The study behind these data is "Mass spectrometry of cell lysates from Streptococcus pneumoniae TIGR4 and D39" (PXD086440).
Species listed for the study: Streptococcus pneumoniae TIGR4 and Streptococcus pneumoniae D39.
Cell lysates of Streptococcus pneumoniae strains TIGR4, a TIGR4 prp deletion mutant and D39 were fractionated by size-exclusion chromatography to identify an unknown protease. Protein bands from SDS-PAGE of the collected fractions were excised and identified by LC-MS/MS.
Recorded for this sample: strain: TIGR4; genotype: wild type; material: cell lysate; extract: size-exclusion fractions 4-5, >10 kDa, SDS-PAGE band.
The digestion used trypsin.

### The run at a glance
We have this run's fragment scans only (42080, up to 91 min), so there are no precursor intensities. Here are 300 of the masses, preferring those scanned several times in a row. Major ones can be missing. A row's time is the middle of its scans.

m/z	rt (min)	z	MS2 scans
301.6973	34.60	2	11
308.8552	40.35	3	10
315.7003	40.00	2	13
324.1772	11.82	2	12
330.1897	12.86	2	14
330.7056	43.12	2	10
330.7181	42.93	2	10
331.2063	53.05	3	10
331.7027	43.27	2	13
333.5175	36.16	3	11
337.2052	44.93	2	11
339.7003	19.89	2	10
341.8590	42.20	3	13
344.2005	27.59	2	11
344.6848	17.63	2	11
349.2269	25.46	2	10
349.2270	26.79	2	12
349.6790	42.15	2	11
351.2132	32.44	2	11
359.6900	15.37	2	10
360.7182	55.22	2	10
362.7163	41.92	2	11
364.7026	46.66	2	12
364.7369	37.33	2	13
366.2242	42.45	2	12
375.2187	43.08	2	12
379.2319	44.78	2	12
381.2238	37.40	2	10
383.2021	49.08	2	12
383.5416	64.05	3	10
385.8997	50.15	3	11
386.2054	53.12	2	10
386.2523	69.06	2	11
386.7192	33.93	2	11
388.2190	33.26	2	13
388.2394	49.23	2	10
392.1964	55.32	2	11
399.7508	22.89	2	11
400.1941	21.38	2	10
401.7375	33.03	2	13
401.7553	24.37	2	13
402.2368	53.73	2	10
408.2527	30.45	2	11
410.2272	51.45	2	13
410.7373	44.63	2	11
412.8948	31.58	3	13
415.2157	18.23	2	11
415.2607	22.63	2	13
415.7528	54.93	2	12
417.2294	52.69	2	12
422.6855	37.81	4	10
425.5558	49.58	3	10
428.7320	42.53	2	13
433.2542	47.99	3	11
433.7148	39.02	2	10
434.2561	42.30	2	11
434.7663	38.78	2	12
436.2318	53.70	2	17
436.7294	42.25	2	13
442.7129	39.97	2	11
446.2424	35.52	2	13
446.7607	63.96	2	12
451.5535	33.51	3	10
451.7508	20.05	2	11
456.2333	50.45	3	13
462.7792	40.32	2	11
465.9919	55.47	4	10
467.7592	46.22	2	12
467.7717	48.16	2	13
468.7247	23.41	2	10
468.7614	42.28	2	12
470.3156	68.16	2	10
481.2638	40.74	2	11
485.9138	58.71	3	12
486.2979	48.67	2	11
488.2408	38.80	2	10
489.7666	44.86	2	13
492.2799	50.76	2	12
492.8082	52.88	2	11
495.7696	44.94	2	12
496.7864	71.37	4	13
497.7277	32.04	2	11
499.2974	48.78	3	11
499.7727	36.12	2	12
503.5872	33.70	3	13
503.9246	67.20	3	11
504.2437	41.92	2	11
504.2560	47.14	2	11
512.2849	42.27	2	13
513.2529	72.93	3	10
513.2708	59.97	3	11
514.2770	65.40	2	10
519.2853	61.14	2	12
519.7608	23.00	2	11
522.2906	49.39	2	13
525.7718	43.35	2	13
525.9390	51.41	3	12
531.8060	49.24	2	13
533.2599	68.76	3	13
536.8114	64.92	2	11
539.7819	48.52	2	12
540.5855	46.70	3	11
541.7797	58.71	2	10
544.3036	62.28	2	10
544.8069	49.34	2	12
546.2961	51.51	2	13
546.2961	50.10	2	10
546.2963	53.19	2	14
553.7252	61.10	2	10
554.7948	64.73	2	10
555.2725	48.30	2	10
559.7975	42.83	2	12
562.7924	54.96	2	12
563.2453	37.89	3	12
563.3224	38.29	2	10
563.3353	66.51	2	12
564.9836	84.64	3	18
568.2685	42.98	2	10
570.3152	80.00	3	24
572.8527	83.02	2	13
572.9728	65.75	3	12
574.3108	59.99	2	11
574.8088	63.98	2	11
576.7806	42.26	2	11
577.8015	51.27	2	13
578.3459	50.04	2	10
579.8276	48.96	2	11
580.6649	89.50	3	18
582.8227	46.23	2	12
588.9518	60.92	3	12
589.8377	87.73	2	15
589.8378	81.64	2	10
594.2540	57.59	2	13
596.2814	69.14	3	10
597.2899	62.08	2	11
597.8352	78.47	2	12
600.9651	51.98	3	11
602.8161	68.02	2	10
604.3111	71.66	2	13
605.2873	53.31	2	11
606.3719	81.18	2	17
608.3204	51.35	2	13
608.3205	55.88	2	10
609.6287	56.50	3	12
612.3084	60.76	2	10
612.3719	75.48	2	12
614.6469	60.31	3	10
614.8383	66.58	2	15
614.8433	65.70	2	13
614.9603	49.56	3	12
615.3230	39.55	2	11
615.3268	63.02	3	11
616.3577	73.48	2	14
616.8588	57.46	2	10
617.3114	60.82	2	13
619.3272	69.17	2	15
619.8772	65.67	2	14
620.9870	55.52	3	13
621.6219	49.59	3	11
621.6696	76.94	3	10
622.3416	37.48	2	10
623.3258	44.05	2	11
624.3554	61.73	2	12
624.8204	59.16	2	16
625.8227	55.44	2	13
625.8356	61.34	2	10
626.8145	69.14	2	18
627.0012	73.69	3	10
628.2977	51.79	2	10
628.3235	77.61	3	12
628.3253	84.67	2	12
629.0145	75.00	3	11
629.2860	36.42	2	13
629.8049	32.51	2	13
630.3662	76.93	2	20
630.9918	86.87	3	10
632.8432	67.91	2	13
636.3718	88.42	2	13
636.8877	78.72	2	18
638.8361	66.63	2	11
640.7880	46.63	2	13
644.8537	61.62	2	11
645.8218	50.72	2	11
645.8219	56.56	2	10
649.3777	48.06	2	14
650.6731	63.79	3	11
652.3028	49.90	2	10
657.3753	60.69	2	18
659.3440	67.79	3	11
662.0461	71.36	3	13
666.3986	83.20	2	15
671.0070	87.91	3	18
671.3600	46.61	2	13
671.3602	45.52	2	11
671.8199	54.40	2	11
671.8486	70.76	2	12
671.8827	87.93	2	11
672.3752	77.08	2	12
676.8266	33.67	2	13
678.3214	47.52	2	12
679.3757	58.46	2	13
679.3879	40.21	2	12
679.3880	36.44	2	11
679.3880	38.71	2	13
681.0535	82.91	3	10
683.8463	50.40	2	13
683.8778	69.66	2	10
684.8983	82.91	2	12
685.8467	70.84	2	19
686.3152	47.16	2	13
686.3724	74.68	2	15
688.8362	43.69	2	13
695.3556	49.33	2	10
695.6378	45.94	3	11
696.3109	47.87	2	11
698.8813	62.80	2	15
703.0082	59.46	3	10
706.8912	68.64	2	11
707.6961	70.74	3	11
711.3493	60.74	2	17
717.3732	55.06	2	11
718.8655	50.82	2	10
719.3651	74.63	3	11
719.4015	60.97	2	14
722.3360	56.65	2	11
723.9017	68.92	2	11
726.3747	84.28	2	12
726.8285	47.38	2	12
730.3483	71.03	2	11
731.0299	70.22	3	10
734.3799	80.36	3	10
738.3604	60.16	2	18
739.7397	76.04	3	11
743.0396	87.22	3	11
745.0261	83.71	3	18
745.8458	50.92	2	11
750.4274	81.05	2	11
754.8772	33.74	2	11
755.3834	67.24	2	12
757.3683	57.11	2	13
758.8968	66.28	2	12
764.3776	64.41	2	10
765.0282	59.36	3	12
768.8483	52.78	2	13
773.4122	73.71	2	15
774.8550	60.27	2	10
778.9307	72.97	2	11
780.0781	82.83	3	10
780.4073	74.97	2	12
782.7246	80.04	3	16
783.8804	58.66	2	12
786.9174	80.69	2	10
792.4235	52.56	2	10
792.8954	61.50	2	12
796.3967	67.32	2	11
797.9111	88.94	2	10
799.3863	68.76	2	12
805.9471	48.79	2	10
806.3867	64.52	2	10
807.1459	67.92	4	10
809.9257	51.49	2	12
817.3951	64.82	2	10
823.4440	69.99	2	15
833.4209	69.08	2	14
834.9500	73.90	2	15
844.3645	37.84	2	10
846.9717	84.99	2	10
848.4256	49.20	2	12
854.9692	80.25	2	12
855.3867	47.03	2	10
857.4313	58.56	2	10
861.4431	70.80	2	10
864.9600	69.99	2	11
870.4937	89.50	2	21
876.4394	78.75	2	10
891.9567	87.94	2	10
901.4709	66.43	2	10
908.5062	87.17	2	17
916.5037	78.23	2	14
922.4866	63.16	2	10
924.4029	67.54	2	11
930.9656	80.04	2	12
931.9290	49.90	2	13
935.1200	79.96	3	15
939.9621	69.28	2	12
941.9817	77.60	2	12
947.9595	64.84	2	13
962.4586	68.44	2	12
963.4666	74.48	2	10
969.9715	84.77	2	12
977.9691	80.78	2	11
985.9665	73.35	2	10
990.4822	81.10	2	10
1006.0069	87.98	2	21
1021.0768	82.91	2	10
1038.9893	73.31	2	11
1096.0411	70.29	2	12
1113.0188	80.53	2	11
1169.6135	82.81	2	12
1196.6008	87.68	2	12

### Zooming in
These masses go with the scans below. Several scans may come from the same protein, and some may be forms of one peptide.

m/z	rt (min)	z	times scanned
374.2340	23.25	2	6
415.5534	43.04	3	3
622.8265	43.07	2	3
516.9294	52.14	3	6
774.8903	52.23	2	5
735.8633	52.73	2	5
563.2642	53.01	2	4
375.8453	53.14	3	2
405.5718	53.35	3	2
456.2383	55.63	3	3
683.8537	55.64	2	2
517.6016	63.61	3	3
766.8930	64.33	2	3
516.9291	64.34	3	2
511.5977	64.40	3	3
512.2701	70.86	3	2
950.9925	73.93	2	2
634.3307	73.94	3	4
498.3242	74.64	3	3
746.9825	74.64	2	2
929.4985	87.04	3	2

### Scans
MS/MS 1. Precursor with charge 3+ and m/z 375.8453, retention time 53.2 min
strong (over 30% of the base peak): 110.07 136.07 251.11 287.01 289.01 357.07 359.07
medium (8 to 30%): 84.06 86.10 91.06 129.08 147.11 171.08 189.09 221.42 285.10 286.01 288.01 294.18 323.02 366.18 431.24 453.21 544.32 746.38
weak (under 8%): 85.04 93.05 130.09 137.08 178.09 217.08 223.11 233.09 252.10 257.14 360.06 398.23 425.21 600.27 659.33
Match: TDYSDIHFK
Reliability: very high
Protein: UDP-N-acetylglucosamine 2-epimerase (cps4L, A0A0H2UNJ4)
Peak assignments: {"y1": 147.11, "y2": 294.18, "y3": 431.24, "y4": 544.32, "y6": 746.38, "b2": 217.08, "y1-17": 130.09, "a2": 189.09, "internal SDIH": 453.21, "immonium L/I": 86.10, "immonium H": 110.07, "immonium Y": 136.07}

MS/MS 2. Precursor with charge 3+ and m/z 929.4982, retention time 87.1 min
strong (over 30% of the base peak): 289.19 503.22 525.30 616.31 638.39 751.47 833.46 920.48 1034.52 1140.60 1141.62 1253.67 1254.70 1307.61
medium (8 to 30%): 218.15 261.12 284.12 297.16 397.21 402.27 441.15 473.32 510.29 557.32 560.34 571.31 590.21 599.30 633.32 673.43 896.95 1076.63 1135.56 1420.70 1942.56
Match: LM[+15.9949]NQIKPDALLILGDTNSC[+57.0215]LSAIAAK
Reliability: very high
Protein: UDP-N-acetylglucosamine 2-epimerase (cps4L, A0A0H2UNJ4)
Peak assignments: {"y2": 218.15, "y3": 289.19, "y4": 402.27, "y5": 473.32, "y6": 560.34, "y7": 673.43, "y8": 833.46, "y9": 920.48, "y10": 1034.52, "y11": 1135.56, "y13": 1307.61, "y14": 1420.70, "b2": 261.12, "b4": 503.22, "b5": 616.31, "b10": 1140.60, "b11": 1253.67, "b5-17": 599.30, "internal PDA": 284.12}

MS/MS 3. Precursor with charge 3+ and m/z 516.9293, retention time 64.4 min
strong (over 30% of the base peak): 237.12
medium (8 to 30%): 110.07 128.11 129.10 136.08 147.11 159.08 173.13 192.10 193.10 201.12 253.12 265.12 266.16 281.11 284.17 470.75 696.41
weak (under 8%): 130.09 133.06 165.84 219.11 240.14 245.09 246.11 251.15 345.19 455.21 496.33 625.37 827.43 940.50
Match: TYVTGSPM[+15.9949]AEVLHK
Reliability: high
Protein: UDP-N-acetylglucosamine 2-epimerase (cps4L, A0A0H2UNJ4)
Peak assignments: {"y1": 147.11, "y2": 284.17, "y5": 625.37, "y6": 696.41, "y8": 940.50, "y8^2": 470.75, "b2": 265.12, "y1-18": 129.10, "y1-17": 130.09, "a2": 237.12, "internal TG": 159.08, "internal VT-28": 173.13, "internal VT": 201.12, "internal PM[+15.9949]": 245.09, "internal TGS": 246.11, "immonium H": 110.07, "immonium Y": 136.08}

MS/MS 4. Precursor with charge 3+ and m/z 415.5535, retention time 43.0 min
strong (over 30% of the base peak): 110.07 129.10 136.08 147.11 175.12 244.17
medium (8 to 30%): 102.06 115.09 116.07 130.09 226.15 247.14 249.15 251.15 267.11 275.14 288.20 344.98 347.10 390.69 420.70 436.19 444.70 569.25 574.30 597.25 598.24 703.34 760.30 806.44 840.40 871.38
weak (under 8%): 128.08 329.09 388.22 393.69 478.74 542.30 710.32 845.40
Match: KYLHEC[+57.0215]GLPK
Reliability: very high
Protein: UDP-N-acetylglucosamine 2-epimerase (cps4L, A0A0H2UNJ4)
Peak assignments: {"y1": 147.11, "y2": 244.17, "y5": 574.30, "y6": 703.34, "y7": 840.40, "y7^2": 420.70, "b4": 542.30, "b7^2": 444.70, "y1-18": 129.10, "y1-17": 130.09, "y2-18": 226.15, "b2-17": 275.14, "b3-17": 388.22, "b7-17": 871.38, "b7-17^2": 436.19, "internal LH": 251.15, "immonium E": 102.06, "immonium H": 110.07, "immonium Y": 136.08}

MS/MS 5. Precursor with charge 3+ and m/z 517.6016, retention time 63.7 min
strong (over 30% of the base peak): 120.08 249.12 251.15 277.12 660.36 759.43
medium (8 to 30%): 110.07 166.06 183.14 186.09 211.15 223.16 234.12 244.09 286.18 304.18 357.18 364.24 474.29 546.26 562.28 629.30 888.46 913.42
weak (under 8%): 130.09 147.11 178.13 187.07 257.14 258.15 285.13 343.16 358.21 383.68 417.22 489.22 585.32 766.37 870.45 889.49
Match: LHIPIFHM[+15.9949]EAGNR
Reliability: high
Protein: UDP-N-acetylglucosamine 2-epimerase (cps4L, A0A0H2UNJ4)
Peak assignments: {"y4": 417.22, "y5": 546.26, "y8^2": 489.22, "b2": 251.15, "b3": 364.24, "y6-64": 629.30, "y8-64": 913.42, "a2": 223.16, "internal PIF": 358.21, "immonium H": 110.07, "immonium F": 120.08}

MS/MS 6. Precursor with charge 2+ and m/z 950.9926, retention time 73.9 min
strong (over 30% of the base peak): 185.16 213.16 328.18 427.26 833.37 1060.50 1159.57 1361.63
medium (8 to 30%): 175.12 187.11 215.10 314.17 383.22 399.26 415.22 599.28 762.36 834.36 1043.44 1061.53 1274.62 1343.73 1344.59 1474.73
Match: IVDVISDVNLAYSEHAR
Reliability: very high
Protein: UDP-N-acetylglucosamine 2-epimerase (cps4L, A0A0H2UNJ4)
Peak assignments: {"y1": 175.12, "y3": 383.22, "y5": 599.28, "y6": 762.36, "y7": 833.37, "y9": 1060.50, "y10": 1159.57, "y11": 1274.62, "y12": 1361.63, "y13": 1474.73, "b2": 213.16, "b3": 328.18, "b4": 427.26, "y12-17": 1344.59, "a2": 185.16, "a4": 399.26, "internal VD-28": 187.11, "internal VD": 215.10, "internal VDV": 314.17, "internal DVIS": 415.22}

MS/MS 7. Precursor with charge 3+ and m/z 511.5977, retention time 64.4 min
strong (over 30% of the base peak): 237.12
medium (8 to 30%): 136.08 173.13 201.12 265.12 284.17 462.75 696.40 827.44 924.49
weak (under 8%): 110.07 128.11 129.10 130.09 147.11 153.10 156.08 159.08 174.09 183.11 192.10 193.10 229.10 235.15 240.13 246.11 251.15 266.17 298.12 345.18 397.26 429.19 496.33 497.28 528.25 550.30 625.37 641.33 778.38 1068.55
Relative to scan 3, the neutral mass is about 15.99 Da lighter. The peaks in common include scan 3's b2, y1, y2, y5 and y6. Shifted by that mass, divided by the ion's charge: scan 3's y8 to 924.49, y8^2 to 462.75.
Match: TYVTGSPMAEVLHK
Reliability: very high
Protein: UDP-N-acetylglucosamine 2-epimerase (cps4L, A0A0H2UNJ4)
Peak assignments: {"y1": 147.11, "y2": 284.17, "y3": 397.26, "y4": 496.33, "y5": 625.37, "y6": 696.40, "y7": 827.44, "y8": 924.49, "y8^2": 462.75, "y10": 1068.55, "b2": 265.12, "y1-18": 129.10, "y1-17": 130.09, "a2": 237.12, "internal TG": 159.08, "internal PM": 229.10, "internal TGS": 246.11, "internal LH": 251.15, "internal VTGS": 345.18, "internal PMAEV": 528.25, "internal PMAEVL": 641.33, "immonium H": 110.07, "immonium Y": 136.08}

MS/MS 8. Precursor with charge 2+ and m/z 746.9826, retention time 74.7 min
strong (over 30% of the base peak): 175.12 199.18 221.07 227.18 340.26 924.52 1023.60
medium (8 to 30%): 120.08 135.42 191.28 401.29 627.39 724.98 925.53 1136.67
Match: LLIIVGTRPEIIR
Reliability: high
Protein: UDP-N-acetylglucosamine 2-epimerase (cps4L, A0A0H2UNJ4)
Peak assignments: {"y1": 175.12, "y3": 401.29, "y5": 627.39, "b2": 227.18, "b3": 340.26, "y8-17": 924.52, "y9-17": 1023.60, "y10-17": 1136.67, "a2": 199.18}

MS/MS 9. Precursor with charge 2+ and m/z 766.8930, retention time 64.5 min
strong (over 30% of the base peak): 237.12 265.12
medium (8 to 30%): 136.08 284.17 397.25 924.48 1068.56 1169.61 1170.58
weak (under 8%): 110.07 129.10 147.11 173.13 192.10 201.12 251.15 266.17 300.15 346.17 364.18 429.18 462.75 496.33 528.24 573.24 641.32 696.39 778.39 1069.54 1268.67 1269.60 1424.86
Same neutral mass as scan 7, at another charge and at about the same time. Shared peaks include that scan's y1, y2, y3, y4, y6, y8, y8^2 and y10.
Match: TYVTGSPMAEVLHK
Reliability: very high
Protein: UDP-N-acetylglucosamine 2-epimerase (cps4L, A0A0H2UNJ4)
Peak assignments: {"y1": 147.11, "y2": 284.17, "y3": 397.25, "y4": 496.33, "y6": 696.39, "y8": 924.48, "y8^2": 462.75, "y10": 1068.56, "y11": 1169.61, "y12": 1268.67, "b2": 265.12, "b3": 364.18, "y1-18": 129.10, "b3-18": 346.17, "a2": 237.12, "internal VT-28": 173.13, "internal VT": 201.12, "internal AEV": 300.15, "internal PMAE": 429.18, "immonium H": 110.07, "immonium Y": 136.08}

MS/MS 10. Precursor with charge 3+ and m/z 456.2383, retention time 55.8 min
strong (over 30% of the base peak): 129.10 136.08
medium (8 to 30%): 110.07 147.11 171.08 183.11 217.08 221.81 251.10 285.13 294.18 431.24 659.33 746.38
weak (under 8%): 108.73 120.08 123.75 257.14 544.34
Against scan 1, this peptide measures about 241.18 Da heavier. The peaks in common include scan 1's y1, y2, y3 and y6.
Match: IKTDYSDIHFK
Reliability: high
Protein: UDP-N-acetylglucosamine 2-epimerase (cps4L, A0A0H2UNJ4)
Peak assignments: {"y1": 147.11, "y2": 294.18, "y3": 431.24, "y6": 746.38, "y1-18": 129.10, "immonium H": 110.07, "immonium F": 120.08}

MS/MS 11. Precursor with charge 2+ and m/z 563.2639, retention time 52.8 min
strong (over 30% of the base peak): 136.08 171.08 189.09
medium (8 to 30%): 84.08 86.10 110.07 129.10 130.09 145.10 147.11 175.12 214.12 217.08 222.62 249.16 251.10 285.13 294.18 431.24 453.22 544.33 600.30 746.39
The same neutral mass as scan 1, at another charge and at about the same time. Shared peaks include scan 1's b2, y1, y2, y3, y4 and y6.
Match: TDYSDIHFK
Reliability: very high
Protein: UDP-N-acetylglucosamine 2-epimerase (cps4L, A0A0H2UNJ4)
Peak assignments: {"y1": 147.11, "y2": 294.18, "y3": 431.24, "y4": 544.33, "y6": 746.39, "b2": 217.08, "y1-18": 129.10, "y1-17": 130.09, "a2": 189.09, "internal YS": 251.10, "internal HF": 285.13, "immonium K-17": 84.08, "immonium L/I": 86.10, "immonium H": 110.07, "immonium Y": 136.08}

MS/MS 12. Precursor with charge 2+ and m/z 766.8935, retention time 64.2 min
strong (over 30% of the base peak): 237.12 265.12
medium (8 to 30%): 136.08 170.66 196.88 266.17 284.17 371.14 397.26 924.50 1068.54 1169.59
The same precursor as scan 9 and at about the same time. Recurring here: scan 9's b2, y2, y3, y8, y10 and y11.
Match: TYVTGSPMAEVLHK
Reliability: high
Protein: UDP-N-acetylglucosamine 2-epimerase (cps4L, A0A0H2UNJ4)
Peak assignments: {"y2": 284.17, "y3": 397.26, "y8": 924.50, "y10": 1068.54, "y11": 1169.59, "b2": 265.12, "a2": 237.12, "immonium Y": 136.08}

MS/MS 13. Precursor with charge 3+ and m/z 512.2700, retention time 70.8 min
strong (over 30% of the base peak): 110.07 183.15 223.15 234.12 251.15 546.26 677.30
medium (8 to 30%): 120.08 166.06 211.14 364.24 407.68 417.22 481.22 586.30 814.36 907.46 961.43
Relative to scan 5, this peptide measures about 15.99 Da lighter. The peaks in common include scan 5's b2, b3, y4 and y5. Moved by the same mass, divided by the ion's charge: that scan's y8^2 to 481.22.
Match: LHIPIFHMEAGNR
Reliability: very high
Protein: UDP-N-acetylglucosamine 2-epimerase (cps4L, A0A0H2UNJ4)
Peak assignments: {"y4": 417.22, "y5": 546.26, "y6": 677.30, "y7": 814.36, "y7^2": 407.68, "y8": 961.43, "y8^2": 481.22, "y10^2": 586.30, "b2": 251.15, "b3": 364.24, "a2": 223.15, "internal IP-28": 183.15, "internal IP": 211.14, "immonium H": 110.07, "immonium F": 120.08}

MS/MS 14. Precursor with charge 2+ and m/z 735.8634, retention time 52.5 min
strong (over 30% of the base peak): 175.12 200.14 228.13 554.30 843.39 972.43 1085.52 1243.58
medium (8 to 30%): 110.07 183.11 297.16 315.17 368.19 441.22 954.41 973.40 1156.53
Match: NLSAIESSDIHER
Reliability: very high
Protein: UDP-N-acetylglucosamine 2-epimerase (cps4L, A0A0H2UNJ4)
Peak assignments: {"y1": 175.12, "y3": 441.22, "y4": 554.30, "y7": 843.39, "y8": 972.43, "y9": 1085.52, "y11": 1243.58, "b2": 228.13, "b3": 315.17, "y8-18": 954.41, "b3-18": 297.16, "b4-18": 368.19, "a2": 200.14, "immonium H": 110.07}

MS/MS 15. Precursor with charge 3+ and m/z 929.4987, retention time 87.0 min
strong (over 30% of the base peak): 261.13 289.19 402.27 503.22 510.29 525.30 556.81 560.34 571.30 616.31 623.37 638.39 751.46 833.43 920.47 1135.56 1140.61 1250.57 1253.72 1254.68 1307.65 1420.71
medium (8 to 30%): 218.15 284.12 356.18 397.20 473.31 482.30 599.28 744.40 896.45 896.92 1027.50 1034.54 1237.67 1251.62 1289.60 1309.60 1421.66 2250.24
Same precursor as scan 2 and at about the same time. Shared peaks include that scan's y3, y4, y5, y6, y9, y10, y11 and y14.
Match: LM[+15.9949]NQIKPDALLILGDTNSC[+57.0215]LSAIAAK
Reliability: very high
Protein: UDP-N-acetylglucosamine 2-epimerase (cps4L, A0A0H2UNJ4)
Peak assignments: {"y2": 218.15, "y3": 289.19, "y4": 402.27, "y5": 473.31, "y6": 560.34, "y9": 920.47, "y10": 1034.54, "y11": 1135.56, "y13": 1307.65, "y14": 1420.71, "b2": 261.13, "b4": 503.22, "b5": 616.31, "b6": 744.40, "b10": 1140.61, "y13-18": 1289.60, "y24-18^2": 1254.68, "b5-17": 599.28, "internal PDA": 284.12, "internal PDALL": 510.29, "internal PDALLI": 623.37}

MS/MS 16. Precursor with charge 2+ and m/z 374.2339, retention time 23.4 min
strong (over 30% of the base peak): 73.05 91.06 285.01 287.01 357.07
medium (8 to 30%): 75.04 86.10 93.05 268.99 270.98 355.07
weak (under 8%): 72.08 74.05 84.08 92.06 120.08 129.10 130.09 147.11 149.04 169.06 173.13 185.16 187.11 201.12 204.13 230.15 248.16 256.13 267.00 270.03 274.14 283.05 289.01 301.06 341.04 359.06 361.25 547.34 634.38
Match: LSSVITK
Reliability: moderate
Protein: UDP-N-acetylglucosamine 2-epimerase (cps4L, A0A0H2UNJ4), if the peptide is right
Peak assignments: {"y1": 147.11, "y2": 248.16, "y3": 361.25, "y5": 547.34, "y6": 634.38, "b2": 201.12, "y1-18": 129.10, "y1-17": 130.09, "y2-18": 230.15, "a2": 173.13, "immonium V": 72.08, "immonium K-17": 84.08, "immonium L/I": 86.10}

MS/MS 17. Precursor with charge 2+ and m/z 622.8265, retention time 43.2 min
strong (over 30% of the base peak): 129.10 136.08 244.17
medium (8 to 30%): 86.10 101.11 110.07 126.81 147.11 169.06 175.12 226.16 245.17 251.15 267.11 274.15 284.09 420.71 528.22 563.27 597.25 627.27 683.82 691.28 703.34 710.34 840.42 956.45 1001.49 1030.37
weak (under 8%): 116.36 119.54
The same neutral mass as scan 4, at another charge and at about the same time. Recurring here: that scan's y1, y2, y6 and y7^2.
Match: KYLHEC[+57.0215]GLPK
Reliability: high
Protein: UDP-N-acetylglucosamine 2-epimerase (cps4L, A0A0H2UNJ4)
Peak assignments: {"y1": 147.11, "y2": 244.17, "y6": 703.34, "y7^2": 420.71, "b8": 1001.49, "y1-18": 129.10, "y2-18": 226.16, "b2-18": 274.15, "a1": 101.11, "internal HE": 267.11, "immonium L/I": 86.10, "immonium H": 110.07, "immonium Y": 136.08}

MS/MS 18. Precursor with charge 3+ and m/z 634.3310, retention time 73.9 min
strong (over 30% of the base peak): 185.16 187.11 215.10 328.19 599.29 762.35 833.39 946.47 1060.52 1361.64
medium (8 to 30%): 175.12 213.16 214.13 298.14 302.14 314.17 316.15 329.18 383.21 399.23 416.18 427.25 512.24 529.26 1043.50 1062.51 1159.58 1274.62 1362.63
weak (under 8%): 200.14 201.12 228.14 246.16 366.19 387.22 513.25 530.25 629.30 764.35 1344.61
Same neutral mass as scan 6, in a different charge state and at about the same time. Shared peaks include scan 6's y3, y5, y6, y7, y9, y10, y11 and y12.
Match: IVDVISDVNLAYSEHAR
Reliability: very high
Protein: UDP-N-acetylglucosamine 2-epimerase (cps4L, A0A0H2UNJ4)
Peak assignments: {"y1": 175.12, "y2": 246.16, "y3": 383.21, "y5": 599.29, "y6": 762.35, "y7": 833.39, "y8": 946.47, "y9": 1060.52, "y10": 1159.58, "y11": 1274.62, "y12": 1361.64, "b2": 213.16, "b3": 328.19, "b4": 427.25, "y3-17": 366.19, "y9-17": 1043.50, "y11-17^2": 629.30, "y12-17": 1344.61, "a2": 185.16, "internal VD-28": 187.11, "internal NL-28": 200.14, "internal IS": 201.12, "internal VD": 215.10, "internal NL": 228.14, "internal ISD-18": 298.14, "internal SDV": 302.14, "internal VDV": 314.17, "internal ISD": 316.15, "internal SDVN": 416.18}

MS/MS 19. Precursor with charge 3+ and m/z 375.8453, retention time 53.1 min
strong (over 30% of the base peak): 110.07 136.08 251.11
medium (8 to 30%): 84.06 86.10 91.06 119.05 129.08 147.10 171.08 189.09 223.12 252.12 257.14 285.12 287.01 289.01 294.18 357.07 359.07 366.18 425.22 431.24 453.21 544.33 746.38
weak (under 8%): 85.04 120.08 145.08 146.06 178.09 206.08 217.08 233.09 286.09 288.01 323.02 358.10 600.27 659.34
Same precursor as scan 1 and at about the same time. Shared peaks include that scan's b2, y2, y3, y4 and y6.
Match: TDYSDIHFK
Reliability: very high
Protein: UDP-N-acetylglucosamine 2-epimerase (cps4L, A0A0H2UNJ4)
Peak assignments: {"y2": 294.18, "y3": 431.24, "y4": 544.33, "y5": 659.34, "y6": 746.38, "b2": 217.08, "a2": 189.09, "internal SDIH": 453.21, "immonium L/I": 86.10, "immonium H": 110.07, "immonium F": 120.08, "immonium Y": 136.08}

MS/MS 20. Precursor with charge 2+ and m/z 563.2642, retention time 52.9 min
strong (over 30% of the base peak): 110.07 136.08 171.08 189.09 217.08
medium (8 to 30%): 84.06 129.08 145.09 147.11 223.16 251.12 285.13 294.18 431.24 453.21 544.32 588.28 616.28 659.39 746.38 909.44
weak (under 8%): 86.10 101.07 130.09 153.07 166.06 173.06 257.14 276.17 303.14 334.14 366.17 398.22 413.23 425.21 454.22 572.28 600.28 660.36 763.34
The same neutral mass as scan 1, at another charge and at about the same time. Recurring here: scan 1's b2, y1, y2, y3, y4 and y6.
Match: TDYSDIHFK
Reliability: very high
Protein: UDP-N-acetylglucosamine 2-epimerase (cps4L, A0A0H2UNJ4)
Peak assignments: {"y1": 147.11, "y2": 294.18, "y3": 431.24, "y4": 544.32, "y6": 746.38, "y7": 909.44, "b2": 217.08, "y1-17": 130.09, "y2-18": 276.17, "y3-18": 413.23, "a2": 189.09, "internal HF": 285.13, "internal DIH": 366.17, "internal IHF": 398.22, "internal SDIH": 453.21, "immonium L/I": 86.10, "immonium H": 110.07, "immonium Y": 136.08}

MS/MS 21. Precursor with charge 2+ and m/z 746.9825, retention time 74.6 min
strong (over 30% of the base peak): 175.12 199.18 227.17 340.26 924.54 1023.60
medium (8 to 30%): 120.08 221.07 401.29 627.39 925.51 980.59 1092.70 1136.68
The same precursor as scan 8 and at about the same time. Recurring here: that scan's b2, b3, y1, y3 and y5.
Match: LLIIVGTRPEIIR
Reliability: high
Protein: UDP-N-acetylglucosamine 2-epimerase (cps4L, A0A0H2UNJ4)
Peak assignments: {"y1": 175.12, "y3": 401.29, "y5": 627.39, "b2": 227.17, "b3": 340.26, "b10": 1092.70, "y8-17": 924.54, "y9-17": 1023.60, "y10-17": 1136.68, "a2": 199.18}

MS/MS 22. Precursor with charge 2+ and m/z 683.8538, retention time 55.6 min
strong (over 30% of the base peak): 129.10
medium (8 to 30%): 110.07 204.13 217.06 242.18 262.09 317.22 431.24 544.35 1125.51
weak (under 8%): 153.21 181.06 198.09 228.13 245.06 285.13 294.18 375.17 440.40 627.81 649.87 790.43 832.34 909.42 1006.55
Match: IKTDYSDIHFK
Reliability: high
Protein: UDP-N-acetylglucosamine 2-epimerase (cps4L, A0A0H2UNJ4)
Peak assignments: {"y2": 294.18, "y3": 431.24, "y9": 1125.51, "b2": 242.18, "y1-18": 129.10, "immonium H": 110.07}

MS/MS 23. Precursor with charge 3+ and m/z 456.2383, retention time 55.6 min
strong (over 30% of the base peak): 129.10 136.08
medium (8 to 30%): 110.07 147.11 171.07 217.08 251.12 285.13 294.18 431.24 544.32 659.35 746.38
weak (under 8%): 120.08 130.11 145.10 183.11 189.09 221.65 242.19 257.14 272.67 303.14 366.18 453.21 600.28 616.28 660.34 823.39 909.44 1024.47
The same precursor as scan 10 and at about the same time. Shared peaks include that scan's y1, y2, y3 and y6.
Match: IKTDYSDIHFK
Reliability: very high
Protein: UDP-N-acetylglucosamine 2-epimerase (cps4L, A0A0H2UNJ4)
Peak assignments: {"y1": 147.11, "y2": 294.18, "y3": 431.24, "y4": 544.32, "y4^2": 272.67, "y5": 659.35, "y6": 746.38, "y7": 909.44, "y8": 1024.47, "b2": 242.19, "b7": 823.39, "internal TD-28": 189.09, "internal TD": 217.08, "internal HF-28": 257.14, "internal HF": 285.13, "internal DIH": 366.18, "internal SDIH": 453.21, "immonium H": 110.07, "immonium F": 120.08, "immonium Y": 136.08}

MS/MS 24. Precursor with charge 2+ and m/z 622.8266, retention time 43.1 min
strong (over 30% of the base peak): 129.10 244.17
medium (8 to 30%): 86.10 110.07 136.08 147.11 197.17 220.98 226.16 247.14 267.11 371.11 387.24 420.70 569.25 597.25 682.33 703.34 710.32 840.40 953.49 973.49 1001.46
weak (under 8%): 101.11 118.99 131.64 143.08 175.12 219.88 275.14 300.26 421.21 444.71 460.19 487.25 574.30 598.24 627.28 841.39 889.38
Same neutral mass as scan 4, at another charge and at about the same time. Recurring here: scan 4's b7^2, y1, y2, y5, y6, y7 and y7^2.
Match: KYLHEC[+57.0215]GLPK
Reliability: very high
Protein: UDP-N-acetylglucosamine 2-epimerase (cps4L, A0A0H2UNJ4)
Peak assignments: {"y1": 147.11, "y2": 244.17, "y5": 574.30, "y6": 703.34, "y7": 840.40, "y7^2": 420.70, "y8": 953.49, "b7^2": 444.71, "y2-18": 226.16, "b3-18": 387.24, "a1": 101.11, "internal HE": 267.11, "internal EC[+57.0215]GL": 460.19, "immonium L/I": 86.10, "immonium H": 110.07, "immonium Y": 136.08}

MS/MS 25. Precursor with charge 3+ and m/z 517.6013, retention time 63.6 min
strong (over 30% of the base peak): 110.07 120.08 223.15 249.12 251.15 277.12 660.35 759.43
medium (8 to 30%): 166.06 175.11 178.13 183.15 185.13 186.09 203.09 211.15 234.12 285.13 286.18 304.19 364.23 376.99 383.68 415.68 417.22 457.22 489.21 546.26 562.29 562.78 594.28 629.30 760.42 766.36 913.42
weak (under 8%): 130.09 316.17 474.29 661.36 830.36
The same precursor as scan 5 and at about the same time. The peaks in common include scan 5's b2, b3, y4, y5 and y8^2.
Match: LHIPIFHM[+15.9949]EAGNR
Reliability: very high
Protein: UDP-N-acetylglucosamine 2-epimerase (cps4L, A0A0H2UNJ4)
Peak assignments: {"y4": 417.22, "y5": 546.26, "y7": 830.36, "y7^2": 415.68, "y8^2": 489.21, "y10^2": 594.28, "b2": 251.15, "b3": 364.23, "y7-64": 766.36, "y7-64^2": 383.68, "y8-64": 913.42, "a2": 223.15, "immonium H": 110.07, "immonium F": 120.08}

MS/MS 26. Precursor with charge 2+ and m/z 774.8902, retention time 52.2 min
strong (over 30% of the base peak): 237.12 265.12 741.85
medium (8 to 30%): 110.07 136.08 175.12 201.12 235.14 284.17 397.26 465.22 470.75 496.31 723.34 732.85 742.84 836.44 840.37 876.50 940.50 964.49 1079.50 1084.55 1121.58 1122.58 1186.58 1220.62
Same neutral mass as scan 3, at another charge, but 12 min earlier. The peaks in common include scan 3's b2, y2, y8 and y8^2.
Match: TYVTGSPM[+15.9949]AEVLHK
Reliability: high
Protein: UDP-N-acetylglucosamine 2-epimerase (cps4L, A0A0H2UNJ4)
Peak assignments: {"y2": 284.17, "y3": 397.26, "y8": 940.50, "y8^2": 470.75, "y10": 1084.55, "b2": 265.12, "y8-64": 876.50, "a2": 237.12, "internal VT": 201.12, "immonium H": 110.07, "immonium Y": 136.08}

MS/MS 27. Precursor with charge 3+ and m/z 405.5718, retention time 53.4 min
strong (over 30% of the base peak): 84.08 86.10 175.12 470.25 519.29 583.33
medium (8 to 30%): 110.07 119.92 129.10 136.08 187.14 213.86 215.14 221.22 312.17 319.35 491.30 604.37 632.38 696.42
Match: KGGYILLSAHR
Reliability: very high
Protein: UDP-N-acetylglucosamine 2-epimerase (cps4L, A0A0H2UNJ4)
Peak assignments: {"y1": 175.12, "y2": 312.17, "y4": 470.25, "y5": 583.33, "y6": 696.42, "b5": 519.29, "b6": 632.38, "a5": 491.30, "immonium K-17": 84.08, "immonium L/I": 86.10, "immonium H": 110.07, "immonium Y": 136.08}

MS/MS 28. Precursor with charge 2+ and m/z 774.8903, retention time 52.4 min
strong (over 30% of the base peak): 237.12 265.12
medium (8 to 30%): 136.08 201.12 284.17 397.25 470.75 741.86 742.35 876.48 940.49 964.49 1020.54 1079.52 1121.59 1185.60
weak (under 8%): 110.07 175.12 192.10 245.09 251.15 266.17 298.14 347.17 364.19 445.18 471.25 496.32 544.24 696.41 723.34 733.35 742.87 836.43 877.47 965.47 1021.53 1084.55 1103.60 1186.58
Same neutral mass as scan 3, in a different charge state, but 12 min earlier. The peaks in common include scan 3's b2, y2, y6, y8 and y8^2.
Match: TYVTGSPM[+15.9949]AEVLHK
Reliability: very high
Protein: UDP-N-acetylglucosamine 2-epimerase (cps4L, A0A0H2UNJ4)
Peak assignments: {"y2": 284.17, "y3": 397.25, "y4": 496.32, "y6": 696.41, "y8": 940.49, "y8^2": 470.75, "y10": 1084.55, "y11": 1185.60, "b2": 265.12, "b3": 364.19, "a2": 237.12, "internal VT": 201.12, "internal LH": 251.15, "internal PM[+15.9949]AE": 445.18, "immonium H": 110.07, "immonium Y": 136.08}

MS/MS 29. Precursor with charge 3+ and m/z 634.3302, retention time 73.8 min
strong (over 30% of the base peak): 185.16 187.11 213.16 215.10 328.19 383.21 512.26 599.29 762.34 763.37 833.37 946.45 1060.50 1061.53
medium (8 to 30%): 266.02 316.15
Same neutral mass as scan 6, at another charge and at about the same time. The peaks in common include that scan's b2, b3, y3, y6 and y9.
Match: IVDVISDVNLAYSEHAR
Reliability: high
Protein: UDP-N-acetylglucosamine 2-epimerase (cps4L, A0A0H2UNJ4)
Peak assignments: {"y3": 383.21, "y4": 512.26, "y5": 599.29, "y6": 762.34, "y9": 1060.50, "b2": 213.16, "b3": 328.19, "a2": 185.16, "internal VD-28": 187.11, "internal VD": 215.10}

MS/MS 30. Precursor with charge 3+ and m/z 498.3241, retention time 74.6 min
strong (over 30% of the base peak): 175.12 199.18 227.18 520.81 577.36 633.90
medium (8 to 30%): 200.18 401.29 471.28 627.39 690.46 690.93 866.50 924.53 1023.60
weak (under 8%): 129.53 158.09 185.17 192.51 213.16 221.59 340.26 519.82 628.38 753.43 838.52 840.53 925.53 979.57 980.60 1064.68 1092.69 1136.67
The same neutral mass as scan 21, at another charge and at about the same time. The peaks in common include that scan's b2, b3, b10, y1, y3 and y5.
Match: LLIIVGTRPEIIR
Reliability: very high
Protein: UDP-N-acetylglucosamine 2-epimerase (cps4L, A0A0H2UNJ4)
Peak assignments: {"y1": 175.12, "y3": 401.29, "y5": 627.39, "y8^2": 471.28, "y9^2": 520.81, "y10^2": 577.36, "y11^2": 633.90, "b2": 227.18, "b3": 340.26, "b10": 1092.69, "y1-17": 158.09, "y8-17": 924.53, "y9-17": 1023.60, "y10-17": 1136.67, "a2": 199.18, "internal IV-28": 185.17, "internal IV": 213.16, "a2 isotope": 200.18}

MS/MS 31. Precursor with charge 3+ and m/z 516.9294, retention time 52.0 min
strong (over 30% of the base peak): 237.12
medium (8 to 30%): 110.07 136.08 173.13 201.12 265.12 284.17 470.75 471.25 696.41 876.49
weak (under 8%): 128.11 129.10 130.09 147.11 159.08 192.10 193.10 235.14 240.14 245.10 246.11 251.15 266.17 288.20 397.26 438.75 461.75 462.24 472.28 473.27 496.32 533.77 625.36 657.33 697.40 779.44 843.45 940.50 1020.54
Same precursor as scan 3, but 12 min earlier. Shared peaks include that scan's b2, y1, y2, y5, y6, y8 and y8^2.
Match: TYVTGSPM[+15.9949]AEVLHK
Reliability: very high
Protein: UDP-N-acetylglucosamine 2-epimerase (cps4L, A0A0H2UNJ4)
Peak assignments: {"y1": 147.11, "y2": 284.17, "y3": 397.26, "y4": 496.32, "y5": 625.36, "y6": 696.41, "y7": 843.45, "y8": 940.50, "y8^2": 470.75, "b2": 265.12, "y1-18": 129.10, "y1-17": 130.09, "y7-64": 779.44, "y8-64": 876.49, "y8-64^2": 438.75, "y8-18^2": 461.75, "y8-17^2": 462.24, "y10-64": 1020.54, "y10-18^2": 533.77, "a2": 237.12, "internal TG": 159.08, "internal VT-28": 173.13, "internal VT": 201.12, "internal PM[+15.9949]": 245.10, "internal TGS": 246.11, "internal LH": 251.15, "internal PM[+15.9949]AEVL": 657.33, "immonium H": 110.07, "immonium Y": 136.08}

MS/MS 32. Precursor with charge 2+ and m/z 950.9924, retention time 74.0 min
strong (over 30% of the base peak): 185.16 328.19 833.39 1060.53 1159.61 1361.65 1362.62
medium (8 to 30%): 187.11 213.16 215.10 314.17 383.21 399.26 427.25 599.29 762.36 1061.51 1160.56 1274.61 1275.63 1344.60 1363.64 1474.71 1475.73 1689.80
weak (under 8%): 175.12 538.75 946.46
The same precursor as scan 6 and at about the same time. Shared peaks include that scan's b4, y1, y3, y6, y7, y11, y12 and y13.
Match: IVDVISDVNLAYSEHAR
Reliability: very high
Protein: UDP-N-acetylglucosamine 2-epimerase (cps4L, A0A0H2UNJ4)
Peak assignments: {"y1": 175.12, "y3": 383.21, "y5": 599.29, "y6": 762.36, "y7": 833.39, "y8": 946.46, "y9": 1060.53, "y11": 1274.61, "y12": 1361.65, "y13": 1474.71, "b2": 213.16, "b3": 328.19, "b4": 427.25, "y12-17": 1344.60, "a2": 185.16, "a4": 399.26, "internal VD-28": 187.11, "internal VD": 215.10, "internal VDV": 314.17}

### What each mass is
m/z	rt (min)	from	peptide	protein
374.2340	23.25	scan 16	LSSVITK (uncertain)	cps4L, if the peptide is right
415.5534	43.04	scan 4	KYLHEC[+57.0215]GLPK	cps4L
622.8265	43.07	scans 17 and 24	KYLHEC[+57.0215]GLPK	cps4L
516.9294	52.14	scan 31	TYVTGSPM[+15.9949]AEVLHK	cps4L
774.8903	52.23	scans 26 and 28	TYVTGSPM[+15.9949]AEVLHK	cps4L
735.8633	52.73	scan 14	NLSAIESSDIHER	cps4L
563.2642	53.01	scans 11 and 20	TDYSDIHFK	cps4L
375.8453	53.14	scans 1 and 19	TDYSDIHFK	cps4L
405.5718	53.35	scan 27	KGGYILLSAHR	cps4L
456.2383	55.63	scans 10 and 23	IKTDYSDIHFK	cps4L
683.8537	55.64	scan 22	IKTDYSDIHFK	cps4L
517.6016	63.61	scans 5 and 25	LHIPIFHM[+15.9949]EAGNR	cps4L
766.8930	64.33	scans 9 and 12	TYVTGSPMAEVLHK	cps4L
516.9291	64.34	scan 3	TYVTGSPM[+15.9949]AEVLHK	cps4L
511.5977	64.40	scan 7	TYVTGSPMAEVLHK	cps4L
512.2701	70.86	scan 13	LHIPIFHMEAGNR	cps4L
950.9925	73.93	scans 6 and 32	IVDVISDVNLAYSEHAR	cps4L
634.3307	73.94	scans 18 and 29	IVDVISDVNLAYSEHAR	cps4L
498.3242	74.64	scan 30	LLIIVGTRPEIIR	cps4L
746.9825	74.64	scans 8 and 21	LLIIVGTRPEIIR	cps4L
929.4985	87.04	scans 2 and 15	LM[+15.9949]NQIKPDALLILGDTNSC[+57.0215]LSAIAAK	cps4L

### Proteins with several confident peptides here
- Scans 1, 2, 3, 4, 5, 6, 7, 8, 9, 10, 11, 12, 13, 14, 15, 17, 18, 19, 20, 21, 22, 23, 24, 25, 26, 27, 28, 29, 30, 31 and 32: 10 peptides of UDP-N-acetylglucosamine 2-epimerase (cps4L, A0A0H2UNJ4). These scans cover residues 3-13, 20-32, 97-122, 124-136, 150-176, 179-205 and 210-220 of its 394 residues. Scan 16 may belong here too.